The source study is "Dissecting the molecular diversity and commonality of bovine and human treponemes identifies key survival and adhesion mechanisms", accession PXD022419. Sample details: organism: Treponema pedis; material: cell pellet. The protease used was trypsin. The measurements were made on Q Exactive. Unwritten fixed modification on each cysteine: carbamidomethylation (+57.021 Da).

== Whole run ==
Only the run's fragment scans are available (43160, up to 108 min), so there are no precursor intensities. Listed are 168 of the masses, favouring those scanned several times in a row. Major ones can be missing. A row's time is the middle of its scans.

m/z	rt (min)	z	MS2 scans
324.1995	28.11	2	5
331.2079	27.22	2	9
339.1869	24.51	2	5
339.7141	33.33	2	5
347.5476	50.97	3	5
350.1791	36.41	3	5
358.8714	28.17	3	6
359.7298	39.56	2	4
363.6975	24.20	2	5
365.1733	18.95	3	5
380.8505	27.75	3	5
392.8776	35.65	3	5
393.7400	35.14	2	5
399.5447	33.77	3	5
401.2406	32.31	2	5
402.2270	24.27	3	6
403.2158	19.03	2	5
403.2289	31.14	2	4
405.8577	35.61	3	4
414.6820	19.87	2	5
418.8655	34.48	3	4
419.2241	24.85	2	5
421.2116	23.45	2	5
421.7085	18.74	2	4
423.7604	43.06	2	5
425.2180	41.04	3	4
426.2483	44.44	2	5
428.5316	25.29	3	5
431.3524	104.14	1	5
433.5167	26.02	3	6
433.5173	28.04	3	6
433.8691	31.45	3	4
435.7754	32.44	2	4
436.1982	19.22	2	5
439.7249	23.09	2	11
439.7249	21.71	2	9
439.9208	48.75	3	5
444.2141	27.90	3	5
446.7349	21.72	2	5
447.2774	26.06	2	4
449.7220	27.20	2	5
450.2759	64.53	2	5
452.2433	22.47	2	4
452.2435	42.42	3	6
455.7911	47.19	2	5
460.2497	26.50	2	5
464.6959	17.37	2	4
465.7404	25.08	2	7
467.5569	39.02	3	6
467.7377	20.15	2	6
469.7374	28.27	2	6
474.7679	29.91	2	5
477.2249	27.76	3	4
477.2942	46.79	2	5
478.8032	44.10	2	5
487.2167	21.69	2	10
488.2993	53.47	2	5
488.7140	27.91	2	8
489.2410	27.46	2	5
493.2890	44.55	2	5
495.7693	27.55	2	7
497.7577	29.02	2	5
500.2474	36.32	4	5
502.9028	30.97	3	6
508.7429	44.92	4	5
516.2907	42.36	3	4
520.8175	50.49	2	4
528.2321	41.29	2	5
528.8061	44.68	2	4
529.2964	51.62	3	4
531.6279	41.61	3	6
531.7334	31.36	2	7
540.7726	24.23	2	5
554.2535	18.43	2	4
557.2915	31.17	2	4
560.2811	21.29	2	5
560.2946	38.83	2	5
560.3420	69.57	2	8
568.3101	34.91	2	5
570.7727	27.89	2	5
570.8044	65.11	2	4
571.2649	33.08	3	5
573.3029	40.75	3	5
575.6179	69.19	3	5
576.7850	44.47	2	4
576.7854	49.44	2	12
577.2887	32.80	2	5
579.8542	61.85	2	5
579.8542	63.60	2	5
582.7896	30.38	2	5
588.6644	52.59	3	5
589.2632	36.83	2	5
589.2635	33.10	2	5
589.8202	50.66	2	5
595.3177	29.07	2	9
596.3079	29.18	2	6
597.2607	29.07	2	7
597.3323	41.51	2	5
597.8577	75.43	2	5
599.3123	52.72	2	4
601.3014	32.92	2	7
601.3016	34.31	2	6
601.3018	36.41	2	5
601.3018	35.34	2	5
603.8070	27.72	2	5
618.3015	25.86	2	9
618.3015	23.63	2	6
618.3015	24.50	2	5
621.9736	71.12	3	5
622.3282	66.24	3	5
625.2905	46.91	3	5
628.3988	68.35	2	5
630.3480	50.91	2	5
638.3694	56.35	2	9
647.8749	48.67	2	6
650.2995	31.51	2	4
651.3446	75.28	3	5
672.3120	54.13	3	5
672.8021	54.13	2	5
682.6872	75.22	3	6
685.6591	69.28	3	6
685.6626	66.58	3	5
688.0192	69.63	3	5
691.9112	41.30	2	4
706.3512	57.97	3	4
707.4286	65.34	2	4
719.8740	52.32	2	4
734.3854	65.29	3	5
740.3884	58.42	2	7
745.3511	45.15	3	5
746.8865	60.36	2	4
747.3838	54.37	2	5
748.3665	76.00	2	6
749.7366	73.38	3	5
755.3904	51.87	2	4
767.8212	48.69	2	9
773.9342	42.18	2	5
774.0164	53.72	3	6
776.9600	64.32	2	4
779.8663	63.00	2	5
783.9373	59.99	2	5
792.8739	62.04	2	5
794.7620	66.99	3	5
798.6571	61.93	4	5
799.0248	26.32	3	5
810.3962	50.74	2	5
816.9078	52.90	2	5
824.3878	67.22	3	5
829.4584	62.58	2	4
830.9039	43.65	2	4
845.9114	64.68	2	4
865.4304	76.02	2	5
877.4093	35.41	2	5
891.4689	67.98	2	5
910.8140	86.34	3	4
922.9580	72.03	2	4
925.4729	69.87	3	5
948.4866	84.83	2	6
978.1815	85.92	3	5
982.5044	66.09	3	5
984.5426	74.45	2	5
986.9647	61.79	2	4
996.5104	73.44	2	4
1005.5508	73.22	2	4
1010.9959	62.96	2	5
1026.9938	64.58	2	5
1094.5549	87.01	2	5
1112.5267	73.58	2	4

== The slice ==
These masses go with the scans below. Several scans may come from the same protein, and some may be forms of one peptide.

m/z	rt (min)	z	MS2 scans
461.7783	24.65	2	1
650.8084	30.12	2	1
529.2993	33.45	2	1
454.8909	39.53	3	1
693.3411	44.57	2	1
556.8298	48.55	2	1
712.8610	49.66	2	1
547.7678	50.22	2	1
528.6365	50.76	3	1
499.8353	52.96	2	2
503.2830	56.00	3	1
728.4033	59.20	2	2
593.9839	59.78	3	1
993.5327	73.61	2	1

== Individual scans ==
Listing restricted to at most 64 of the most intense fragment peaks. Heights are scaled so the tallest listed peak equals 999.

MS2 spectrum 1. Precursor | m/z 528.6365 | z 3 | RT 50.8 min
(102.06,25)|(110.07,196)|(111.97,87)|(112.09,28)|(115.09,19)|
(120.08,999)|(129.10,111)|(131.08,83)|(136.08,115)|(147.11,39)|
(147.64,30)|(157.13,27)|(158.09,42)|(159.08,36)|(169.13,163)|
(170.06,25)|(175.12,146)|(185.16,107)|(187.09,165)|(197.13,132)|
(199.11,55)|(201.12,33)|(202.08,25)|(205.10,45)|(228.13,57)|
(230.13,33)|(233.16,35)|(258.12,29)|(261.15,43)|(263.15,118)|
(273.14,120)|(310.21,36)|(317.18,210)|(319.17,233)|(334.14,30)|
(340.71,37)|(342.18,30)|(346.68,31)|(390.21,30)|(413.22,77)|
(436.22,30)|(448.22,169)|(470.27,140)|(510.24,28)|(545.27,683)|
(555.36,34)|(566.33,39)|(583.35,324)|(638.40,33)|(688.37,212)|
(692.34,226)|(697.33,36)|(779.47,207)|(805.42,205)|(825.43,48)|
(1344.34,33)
Proposed peptide: KNNLIPVIFPEGSR
Confidence in the match: 0.99
Other possibilities: none found
Protein: Acyltransferase (TPE_1689, S6A478, Treponema pedis)
Interpreted peaks: 102.06 = imm. E, 112.09 = imm. R-NH3, 120.08 = imm. F, 158.09 = y1-NH3, 169.13 = int(PV-CO), 175.12 = y1, 197.13 = int(PV), 228.13 = int(NL), 273.14 = y5^2, 310.21 = int(IPV), 319.17 = y3, 340.71 = b6^2, 342.18 = int(NNL), 346.68 = y6^2, 448.22 = y4, 470.27 = b4, 545.27 = y5, 555.36 = a5, 566.33 = b5-NH3, 583.35 = b5, 692.34 = y6, 779.47 = b7, 805.42 = y7

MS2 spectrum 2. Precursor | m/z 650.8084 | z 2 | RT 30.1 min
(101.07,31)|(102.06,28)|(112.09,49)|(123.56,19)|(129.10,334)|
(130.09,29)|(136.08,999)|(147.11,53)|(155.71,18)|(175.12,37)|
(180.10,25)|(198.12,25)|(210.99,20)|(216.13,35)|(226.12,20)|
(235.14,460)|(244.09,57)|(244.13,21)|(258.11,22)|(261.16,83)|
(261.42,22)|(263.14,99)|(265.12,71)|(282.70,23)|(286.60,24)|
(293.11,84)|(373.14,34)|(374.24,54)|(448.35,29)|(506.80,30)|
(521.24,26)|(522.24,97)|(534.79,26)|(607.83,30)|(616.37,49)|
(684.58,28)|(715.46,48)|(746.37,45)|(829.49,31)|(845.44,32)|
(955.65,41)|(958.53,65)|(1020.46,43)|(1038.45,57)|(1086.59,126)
Proposed peptide: VYEYDQEINK
Confidence in the match: 0.99
Other possibilities: none found
Protein: Uncharacterized protein (TPE_1933, S5ZP62, Treponema pedis)
Interpreted peaks: 101.07 = imm. Q, 102.06 = imm. E, 129.10 = y1-H2O, 130.09 = y1-NH3, 136.08 = imm. Y, 147.11 = y1, 235.14 = a2, 244.09 = int(DQ), 244.13 = y2-NH3, 258.11 = int(QE), 261.16 = y2, 263.14 = b2, 265.12 = int(YE-CO), 293.11 = int(YE), 373.14 = int(DQE), 374.24 = y3, 746.37 = y6, 1020.46 = y8-H2O, 1038.45 = y8
Probable second peptide in the scan: SKQENVLQLSR (2+), giving 175.12 = y1, 216.13 = b2, 616.37 = y5, 829.49 = y7, 958.53 = y8, 1086.59 = y9

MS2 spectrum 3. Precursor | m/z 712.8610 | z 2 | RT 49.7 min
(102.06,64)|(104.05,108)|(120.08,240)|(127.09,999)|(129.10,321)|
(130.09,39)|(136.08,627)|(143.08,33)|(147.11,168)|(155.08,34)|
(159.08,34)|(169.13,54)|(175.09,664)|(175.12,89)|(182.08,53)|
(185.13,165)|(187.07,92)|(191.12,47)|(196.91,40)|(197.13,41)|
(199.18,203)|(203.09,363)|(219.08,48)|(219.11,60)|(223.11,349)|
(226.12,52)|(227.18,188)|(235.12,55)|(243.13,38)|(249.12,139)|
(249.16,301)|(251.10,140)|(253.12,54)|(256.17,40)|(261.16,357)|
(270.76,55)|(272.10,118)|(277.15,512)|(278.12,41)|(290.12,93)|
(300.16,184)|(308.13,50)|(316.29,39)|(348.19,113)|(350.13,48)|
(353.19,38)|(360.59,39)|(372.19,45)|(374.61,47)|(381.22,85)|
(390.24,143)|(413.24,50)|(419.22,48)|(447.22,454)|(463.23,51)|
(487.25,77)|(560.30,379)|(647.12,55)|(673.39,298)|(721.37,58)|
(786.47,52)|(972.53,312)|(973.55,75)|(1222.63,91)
Proposed peptide: AMSYGELLIGENK
Confidence in the match: 0.99
Other possibilities: none found
Protein: Pyridoxal phosphate homeostasis protein (TPE_0398, S6A7Y5, Treponema pedis)
Interpreted peaks: 102.06 = imm. E, 104.05 = imm. M, 129.10 = y1-H2O, 130.09 = y1-NH3, 136.08 = imm. Y, 147.11 = y1, 159.08 = int(GE-CO), 175.09 = a2, 187.07 = int(GE), 199.18 = int(LL-CO), 203.09 = b2, 219.08 = int(MS), 223.11 = int(SY-CO), 227.18 = int(LL), 243.13 = int(EL), 251.10 = int(SY), 261.16 = y2, 272.10 = b3-H2O, 290.12 = b3, 300.16 = int(GEL), 308.13 = int(SYG), 350.13 = int(YGE), 372.19 = y3-H2O, 413.24 = int(GELL), 447.22 = y4, 560.30 = y5, 673.39 = y6, 786.47 = y7, 972.53 = y9, 1222.63 = y11

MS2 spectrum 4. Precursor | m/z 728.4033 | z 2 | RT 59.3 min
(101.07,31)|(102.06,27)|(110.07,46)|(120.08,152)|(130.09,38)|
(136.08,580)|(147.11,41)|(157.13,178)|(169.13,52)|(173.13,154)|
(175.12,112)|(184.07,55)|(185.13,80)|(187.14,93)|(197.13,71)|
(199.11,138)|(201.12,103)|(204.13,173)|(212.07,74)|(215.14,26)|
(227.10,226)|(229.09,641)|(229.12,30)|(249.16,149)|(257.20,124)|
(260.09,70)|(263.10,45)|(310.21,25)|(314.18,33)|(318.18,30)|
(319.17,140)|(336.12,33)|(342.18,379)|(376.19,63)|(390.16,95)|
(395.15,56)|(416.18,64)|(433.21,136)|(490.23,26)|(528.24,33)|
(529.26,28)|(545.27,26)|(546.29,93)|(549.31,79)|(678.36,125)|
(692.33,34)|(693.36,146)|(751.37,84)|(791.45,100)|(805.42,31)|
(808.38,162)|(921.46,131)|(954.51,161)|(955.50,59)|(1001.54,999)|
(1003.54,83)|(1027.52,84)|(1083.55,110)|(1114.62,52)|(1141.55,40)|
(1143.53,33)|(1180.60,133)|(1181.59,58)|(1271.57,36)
Relative to scan 1, this peptide measures about 128.10 Da lighter. Recurring here: scan 1's y1, y5, y6 and y7. Moved by the same mass: scan 1's b4 to 342.18 (b3 here).
Proposed peptide: NNLIPVIFPEGSR
Confidence in the match: 0.99
Other possibilities: none found
Protein: Acyltransferase (TPE_1689, S6A478, Treponema pedis)
Interpreted peaks: 102.06 = imm. E, 120.08 = imm. F, 175.12 = y1, 212.07 = b2-NH3, 229.09 = b2, 310.21 = int(IPV), 314.18 = a3, 342.18 = b3, 528.24 = y5-NH3, 545.27 = y5, 692.33 = y6, 805.42 = y7, 1001.54 = y9, 1114.62 = y10
Probable second peptide in the scan: YLPEYIEFINR (2+), giving 549.31 = y4, 678.36 = y5, 791.45 = y6, 954.51 = y7, 1083.55 = y8, 1180.60 = y9

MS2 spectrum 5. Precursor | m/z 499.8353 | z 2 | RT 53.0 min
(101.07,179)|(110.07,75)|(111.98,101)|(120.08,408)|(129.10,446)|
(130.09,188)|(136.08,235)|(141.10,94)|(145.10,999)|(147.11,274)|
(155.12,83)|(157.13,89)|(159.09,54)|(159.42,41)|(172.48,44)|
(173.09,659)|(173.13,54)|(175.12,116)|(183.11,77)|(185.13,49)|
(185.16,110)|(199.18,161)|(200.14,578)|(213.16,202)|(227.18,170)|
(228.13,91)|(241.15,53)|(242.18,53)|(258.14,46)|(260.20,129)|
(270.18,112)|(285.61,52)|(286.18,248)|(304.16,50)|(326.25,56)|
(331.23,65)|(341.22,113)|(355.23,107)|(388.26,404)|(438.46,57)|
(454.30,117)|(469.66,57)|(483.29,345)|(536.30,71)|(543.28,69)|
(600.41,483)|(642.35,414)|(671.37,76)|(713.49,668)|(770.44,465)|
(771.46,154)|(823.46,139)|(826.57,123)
Proposed peptide: TAILVLGALK
Confidence in the match: 0.99
Other possibilities: none found
Protein: Uncharacterized protein (TPE_1933, S5ZP62, Treponema pedis)
Interpreted peaks: 129.10 = y1-H2O, 130.09 = y1-NH3, 145.10 = a2, 147.11 = y1, 157.13 = int(AI-CO), 173.09 = b2, 185.13 = int(AI), 185.16 = int(LV-CO), 199.18 = int(IL-CO), 213.16 = int(LV), 227.18 = int(IL), 242.18 = y2-H2O, 260.20 = y2, 270.18 = int(VLG), 286.18 = b3, 326.25 = int(ILV), 331.23 = y3, 341.22 = int(VLGA), 355.23 = int(LGAL), 388.26 = y4, 600.41 = y6, 713.49 = y7, 826.57 = y8

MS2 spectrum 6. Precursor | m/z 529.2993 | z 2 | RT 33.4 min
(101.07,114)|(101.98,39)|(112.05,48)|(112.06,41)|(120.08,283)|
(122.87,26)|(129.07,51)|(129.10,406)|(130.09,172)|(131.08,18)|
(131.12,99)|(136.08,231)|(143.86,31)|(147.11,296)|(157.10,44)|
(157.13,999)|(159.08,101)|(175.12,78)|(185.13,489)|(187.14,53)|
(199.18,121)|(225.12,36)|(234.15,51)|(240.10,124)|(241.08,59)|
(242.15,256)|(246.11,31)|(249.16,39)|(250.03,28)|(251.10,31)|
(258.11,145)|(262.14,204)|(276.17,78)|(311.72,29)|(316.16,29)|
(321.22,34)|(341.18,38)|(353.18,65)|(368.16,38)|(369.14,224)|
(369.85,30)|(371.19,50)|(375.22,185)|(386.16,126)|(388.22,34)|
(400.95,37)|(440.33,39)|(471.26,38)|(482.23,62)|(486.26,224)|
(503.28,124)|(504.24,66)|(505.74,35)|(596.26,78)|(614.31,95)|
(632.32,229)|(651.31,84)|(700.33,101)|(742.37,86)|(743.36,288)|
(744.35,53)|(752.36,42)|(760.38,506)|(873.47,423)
Proposed peptide: ALIQEQLDK
Confidence in the match: 0.99
Other possibilities: none found
Protein: Acyltransferase (TPE_1689, S6A478, Treponema pedis)
Interpreted peaks: 101.07 = imm. Q, 129.10 = y1-H2O, 130.09 = y1-NH3, 147.11 = y1, 157.13 = a2, 185.13 = b2, 240.10 = int(QE-H2O), 242.15 = int(IQ), 258.11 = int(QE), 262.14 = y2, 353.18 = int(IQE-H2O), 368.16 = int(QEQ-H2O), 371.19 = int(IQE), 375.22 = y3, 386.16 = int(QEQ), 486.26 = y4-NH3, 503.28 = y4, 614.31 = y5-H2O, 632.32 = y5, 742.37 = y6-H2O, 743.36 = y6-NH3, 760.38 = y6, 873.47 = y7

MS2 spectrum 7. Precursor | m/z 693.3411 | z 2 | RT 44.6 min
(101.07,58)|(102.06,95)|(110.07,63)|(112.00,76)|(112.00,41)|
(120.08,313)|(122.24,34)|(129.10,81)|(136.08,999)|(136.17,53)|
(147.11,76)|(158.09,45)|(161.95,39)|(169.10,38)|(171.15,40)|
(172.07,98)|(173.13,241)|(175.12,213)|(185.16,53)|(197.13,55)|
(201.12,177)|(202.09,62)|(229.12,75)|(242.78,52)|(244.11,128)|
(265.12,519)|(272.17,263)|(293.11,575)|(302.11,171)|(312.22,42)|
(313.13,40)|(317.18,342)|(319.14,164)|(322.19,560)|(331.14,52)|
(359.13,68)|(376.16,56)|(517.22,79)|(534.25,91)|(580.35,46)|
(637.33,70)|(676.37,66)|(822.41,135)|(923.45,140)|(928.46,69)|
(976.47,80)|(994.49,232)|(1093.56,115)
Proposed peptide: YEVATNAISDFR
Confidence in the match: 0.99
Other possibilities: none found
Protein: Uncharacterized protein (TPE_1933, S5ZP62, Treponema pedis)
Interpreted peaks: 102.06 = imm. E, 120.08 = imm. F, 136.08 = imm. Y, 158.09 = y1-NH3, 173.13 = int(IS-CO), 175.12 = y1, 201.12 = int(IS), 229.12 = int(EV), 265.12 = a2, 293.11 = b2, 322.19 = y2, 637.33 = y5, 822.41 = y7, 923.45 = y8, 994.49 = y9, 1093.56 = y10

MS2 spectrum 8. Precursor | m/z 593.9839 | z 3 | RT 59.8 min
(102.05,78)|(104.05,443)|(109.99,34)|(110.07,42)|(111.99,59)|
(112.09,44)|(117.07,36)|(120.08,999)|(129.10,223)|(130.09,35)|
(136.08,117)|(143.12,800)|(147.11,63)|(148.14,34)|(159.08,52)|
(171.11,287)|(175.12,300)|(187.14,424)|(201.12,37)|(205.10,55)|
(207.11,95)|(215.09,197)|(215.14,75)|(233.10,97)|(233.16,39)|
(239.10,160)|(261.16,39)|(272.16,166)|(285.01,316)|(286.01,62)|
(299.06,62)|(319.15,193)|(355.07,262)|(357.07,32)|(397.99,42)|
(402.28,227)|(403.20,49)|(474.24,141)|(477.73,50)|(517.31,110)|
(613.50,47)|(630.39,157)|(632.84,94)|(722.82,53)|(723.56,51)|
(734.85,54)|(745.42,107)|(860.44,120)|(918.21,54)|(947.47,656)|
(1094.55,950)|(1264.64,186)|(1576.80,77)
Proposed peptide: GLMTIGLFSDDIDKVR
Confidence in the match: 0.99
Other possibilities: none found
Protein: Pyridoxal phosphate homeostasis protein (TPE_0398, S6A7Y5, Treponema pedis)
Interpreted peaks: 104.05 = imm. M, 112.09 = imm. R-NH3, 120.08 = imm. F, 143.12 = a2, 171.11 = b2, 175.12 = y1, 187.14 = int(TI-CO), 205.10 = int(MT-CO), 215.09 = int(MT-H2O), 215.14 = int(TI), 233.10 = int(MT), 233.16 = int(LF-CO), 261.16 = int(LF), 272.16 = int(TIG), 402.28 = y3, 403.20 = b4, 474.24 = y8^2, 517.31 = y4, 630.39 = y5, 632.84 = y11^2, 745.42 = y6, 860.44 = y7, 947.47 = y8, 1094.55 = y9, 1264.64 = y11

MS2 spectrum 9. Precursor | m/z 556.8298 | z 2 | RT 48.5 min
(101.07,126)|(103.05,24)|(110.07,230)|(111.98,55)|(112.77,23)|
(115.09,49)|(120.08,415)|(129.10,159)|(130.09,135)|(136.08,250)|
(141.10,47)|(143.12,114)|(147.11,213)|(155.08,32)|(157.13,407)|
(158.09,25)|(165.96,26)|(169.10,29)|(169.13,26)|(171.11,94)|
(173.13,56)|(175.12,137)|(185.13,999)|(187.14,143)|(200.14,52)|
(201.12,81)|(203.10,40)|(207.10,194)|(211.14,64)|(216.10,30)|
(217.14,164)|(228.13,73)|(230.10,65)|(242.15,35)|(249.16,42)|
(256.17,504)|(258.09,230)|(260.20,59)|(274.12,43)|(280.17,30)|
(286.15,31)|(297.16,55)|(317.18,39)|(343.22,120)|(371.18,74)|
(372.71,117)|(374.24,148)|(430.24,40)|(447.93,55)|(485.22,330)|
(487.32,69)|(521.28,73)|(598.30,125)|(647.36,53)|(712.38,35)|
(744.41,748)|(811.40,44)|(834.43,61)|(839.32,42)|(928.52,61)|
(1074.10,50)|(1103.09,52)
Proposed peptide: IAALPCLNIK
Confidence in the match: 0.99
Other possibilities: none found
Protein: Pyridoxal phosphate homeostasis protein (TPE_0398, S6A7Y5, Treponema pedis)
Interpreted peaks: 129.10 = y1-H2O, 130.09 = y1-NH3, 147.11 = y1, 157.13 = a2, 185.13 = b2, 200.14 = int(LN-CO), 211.14 = int(LP), 228.13 = int(LN), 230.10 = int(PC-CO), 256.17 = b3, 258.09 = int(PC), 260.20 = y2, 274.12 = int(CL), 371.18 = int(LPC), 372.71 = y6^2, 374.24 = y3, 485.22 = int(PCLN), 487.32 = y4, 598.30 = int(PCLNI), 647.36 = y5, 744.41 = y6, 928.52 = y8

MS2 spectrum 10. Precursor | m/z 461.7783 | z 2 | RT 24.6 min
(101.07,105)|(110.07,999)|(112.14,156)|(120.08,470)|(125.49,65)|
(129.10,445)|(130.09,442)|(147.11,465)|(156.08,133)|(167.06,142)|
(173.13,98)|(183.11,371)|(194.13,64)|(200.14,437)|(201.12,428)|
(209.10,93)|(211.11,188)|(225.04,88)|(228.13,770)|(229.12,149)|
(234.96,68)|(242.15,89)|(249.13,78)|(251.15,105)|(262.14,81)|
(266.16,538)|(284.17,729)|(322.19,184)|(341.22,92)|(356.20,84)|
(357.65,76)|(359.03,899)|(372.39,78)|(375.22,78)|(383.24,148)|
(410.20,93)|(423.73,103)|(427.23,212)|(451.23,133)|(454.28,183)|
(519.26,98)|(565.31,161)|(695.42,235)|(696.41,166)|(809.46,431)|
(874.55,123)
Proposed peptide: INLQAVHK
Confidence in the match: 0.99
Other possibilities: none found
Protein: Pyridoxal phosphate homeostasis protein (TPE_0398, S6A7Y5, Treponema pedis)
Interpreted peaks: 101.07 = imm. Q, 110.07 = imm. H, 129.10 = y1-H2O, 130.09 = y1-NH3, 147.11 = y1, 200.14 = a2, 211.11 = b2-NH3, 228.13 = b2, 242.15 = int(LQ), 266.16 = y2-H2O, 284.17 = y2, 341.22 = b3, 383.24 = y3, 427.23 = int(NLQA), 454.28 = y4, 565.31 = y5-NH3, 695.42 = y6, 809.46 = y7

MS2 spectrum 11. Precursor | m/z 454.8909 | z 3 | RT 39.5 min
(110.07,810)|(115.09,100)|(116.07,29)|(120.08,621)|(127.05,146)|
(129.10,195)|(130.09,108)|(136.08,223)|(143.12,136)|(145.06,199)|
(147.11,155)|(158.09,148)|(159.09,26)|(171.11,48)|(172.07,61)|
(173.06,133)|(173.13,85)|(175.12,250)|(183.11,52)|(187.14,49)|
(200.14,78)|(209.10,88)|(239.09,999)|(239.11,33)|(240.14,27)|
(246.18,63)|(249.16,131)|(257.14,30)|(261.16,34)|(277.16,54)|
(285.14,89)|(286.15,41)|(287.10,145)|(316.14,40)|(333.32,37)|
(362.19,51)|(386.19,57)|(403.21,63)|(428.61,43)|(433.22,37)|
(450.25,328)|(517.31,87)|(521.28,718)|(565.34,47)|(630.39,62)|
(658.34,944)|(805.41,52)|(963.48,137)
Proposed peptide: DGNLGTFHAAGFR
Confidence in the match: 0.99
Other possibilities: none found
Protein: Acyltransferase (TPE_1689, S6A478, Treponema pedis)
Interpreted peaks: 110.07 = imm. H, 120.08 = imm. F, 143.12 = int(LG-CO), 145.06 = a2, 158.09 = y1-NH3, 171.11 = int(LG), 172.07 = int(GN), 173.06 = b2, 175.12 = y1, 209.10 = int(HA), 257.14 = int(FH-CO), 285.14 = int(FH), 287.10 = b3, 362.19 = y3-NH3, 403.21 = y7^2, 433.22 = y4-NH3, 450.25 = y4, 521.28 = y5, 658.34 = y6, 805.41 = y7, 963.48 = y9

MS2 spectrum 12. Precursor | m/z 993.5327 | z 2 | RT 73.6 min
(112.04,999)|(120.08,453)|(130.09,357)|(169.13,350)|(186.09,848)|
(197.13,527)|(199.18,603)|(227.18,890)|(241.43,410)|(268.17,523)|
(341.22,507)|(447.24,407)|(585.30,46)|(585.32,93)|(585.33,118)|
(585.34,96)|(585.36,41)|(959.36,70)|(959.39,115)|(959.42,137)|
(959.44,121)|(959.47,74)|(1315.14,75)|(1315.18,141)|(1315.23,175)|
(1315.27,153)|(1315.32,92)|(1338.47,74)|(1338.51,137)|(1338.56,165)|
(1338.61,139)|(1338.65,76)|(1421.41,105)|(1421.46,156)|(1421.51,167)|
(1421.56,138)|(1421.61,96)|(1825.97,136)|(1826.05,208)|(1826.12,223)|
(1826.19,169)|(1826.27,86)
Proposed peptide: LLNASPMPVAVFALDGGWK
Confidence in the match: 0.60
Other possibilities: other, probability 0.40
Protein: Acyltransferase (TPE_1689, S6A478, Treponema pedis), if the peptide is right
Interpreted peaks: 120.08 = imm. F, 130.09 = y1-NH3, 199.18 = a2, 227.18 = b2, 268.17 = int(PVA), 341.22 = b3, 447.24 = y4, 585.34 = int(PVAVFA)

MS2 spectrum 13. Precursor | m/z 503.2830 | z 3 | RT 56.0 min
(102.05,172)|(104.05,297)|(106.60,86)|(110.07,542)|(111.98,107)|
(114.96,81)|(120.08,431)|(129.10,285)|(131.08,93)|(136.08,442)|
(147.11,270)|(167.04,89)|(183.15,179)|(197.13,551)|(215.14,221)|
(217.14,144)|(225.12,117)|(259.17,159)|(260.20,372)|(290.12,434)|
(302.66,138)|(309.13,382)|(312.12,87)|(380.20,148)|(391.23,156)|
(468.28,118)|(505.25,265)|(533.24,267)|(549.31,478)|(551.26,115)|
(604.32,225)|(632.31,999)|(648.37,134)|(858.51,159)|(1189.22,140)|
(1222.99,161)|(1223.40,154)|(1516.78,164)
Proposed peptide: ELGNHVPLVSAMLK
Confidence in the match: 0.99
Other possibilities: none found
Protein: Acyltransferase (TPE_1689, S6A478, Treponema pedis)
Interpreted peaks: 102.05 = a1, 104.05 = imm. M, 110.07 = imm. H, 129.10 = y1-H2O, 147.11 = y1, 197.13 = int(VP), 215.14 = a2, 225.12 = b2-H2O, 260.20 = y2, 290.12 = int(SAM), 309.13 = int(GNH), 391.23 = y3, 468.28 = int(PLVSA), 533.24 = b5-H2O, 549.31 = y5, 551.26 = b5, 632.31 = b6-H2O, 648.37 = y6, 858.51 = y8

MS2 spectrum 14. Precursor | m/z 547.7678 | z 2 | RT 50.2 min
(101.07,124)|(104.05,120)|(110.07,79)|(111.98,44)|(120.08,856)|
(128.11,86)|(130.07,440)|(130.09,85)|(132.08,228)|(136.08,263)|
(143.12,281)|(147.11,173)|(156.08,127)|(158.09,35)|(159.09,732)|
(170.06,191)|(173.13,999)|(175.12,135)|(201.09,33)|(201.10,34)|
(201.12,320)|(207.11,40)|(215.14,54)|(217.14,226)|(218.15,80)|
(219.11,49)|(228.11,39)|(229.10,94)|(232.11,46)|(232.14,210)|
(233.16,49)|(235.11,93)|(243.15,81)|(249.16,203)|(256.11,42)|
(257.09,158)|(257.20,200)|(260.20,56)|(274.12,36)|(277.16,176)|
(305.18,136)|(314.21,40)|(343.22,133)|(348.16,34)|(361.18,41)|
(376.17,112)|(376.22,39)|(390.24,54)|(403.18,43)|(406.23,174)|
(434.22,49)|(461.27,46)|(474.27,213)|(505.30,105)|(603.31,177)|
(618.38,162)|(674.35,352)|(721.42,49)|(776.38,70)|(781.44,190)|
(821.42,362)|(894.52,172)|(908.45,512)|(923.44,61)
Proposed peptide: WSFAEIEGR
Confidence in the match: 0.99
Other possibilities: none found
Protein: Uncharacterized protein (TPE_1933, S5ZP62, Treponema pedis)
Interpreted peaks: 120.08 = imm. F, 158.09 = y1-NH3, 159.09 = imm. W, 175.12 = y1, 232.14 = y2, 256.11 = b2-H2O, 274.12 = b2, 361.18 = y3, 403.18 = b3-H2O, 474.27 = y4, 603.31 = y5, 674.35 = y6, 821.42 = y7, 908.45 = y8
Probable second peptide in the scan: SILYLVTSAK (2+), giving 147.11 = y1, 201.12 = b2, 218.15 = y2, 305.18 = y3, 314.21 = b3, 406.23 = y4, 505.30 = y5, 618.38 = y6, 781.44 = y7

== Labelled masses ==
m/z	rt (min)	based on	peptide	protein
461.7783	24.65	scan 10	INLQAVHK	Pyridoxal phosphate homeostasis protein (S6A7Y5)
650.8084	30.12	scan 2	VYEYDQEINK	Uncharacterized protein (S5ZP62)
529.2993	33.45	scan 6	ALIQEQLDK	Acyltransferase (S6A478)
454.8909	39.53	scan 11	DGNLGTFHAAGFR	Acyltransferase (S6A478)
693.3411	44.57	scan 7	YEVATNAISDFR	Uncharacterized protein (S5ZP62)
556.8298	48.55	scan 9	IAALPCLNIK	Pyridoxal phosphate homeostasis protein (S6A7Y5)
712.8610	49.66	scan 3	AMSYGELLIGENK	Pyridoxal phosphate homeostasis protein (S6A7Y5)
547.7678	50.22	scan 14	WSFAEIEGR	Uncharacterized protein (S5ZP62)
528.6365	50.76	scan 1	KNNLIPVIFPEGSR	Acyltransferase (S6A478)
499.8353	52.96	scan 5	TAILVLGALK	Uncharacterized protein (S5ZP62)
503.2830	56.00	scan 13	ELGNHVPLVSAMLK	Acyltransferase (S6A478)
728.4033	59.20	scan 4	NNLIPVIFPEGSR	Acyltransferase (S6A478)
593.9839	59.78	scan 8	GLMTIGLFSDDIDKVR	Pyridoxal phosphate homeostasis protein (S6A7Y5)
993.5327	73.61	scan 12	LLNASPMPVAVFALDGGWK (uncertain)	Acyltransferase (S6A478), if the peptide is right

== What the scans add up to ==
- Scans 1, 4, 6, 11 and 13: 5 peptides of Acyltransferase (TPE_1689, S6A478, Treponema pedis). These scans cover residues 105-118, 147-160, 163-175 and 237-245 of its 249 residues. Scan 12 may belong here too.
- Scans 2, 5, 7 and 14: 4 peptides of Uncharacterized protein (TPE_1933, S5ZP62, Treponema pedis). These scans cover residues 16-25, 151-159 and 210-231 of its 271 residues.
- Scans 3, 8, 9 and 10: 4 peptides of Pyridoxal phosphate homeostasis protein (TPE_0398, S6A7Y5, Treponema pedis). These scans cover residues 7-14, 47-59 and 150-175 of its 246 residues.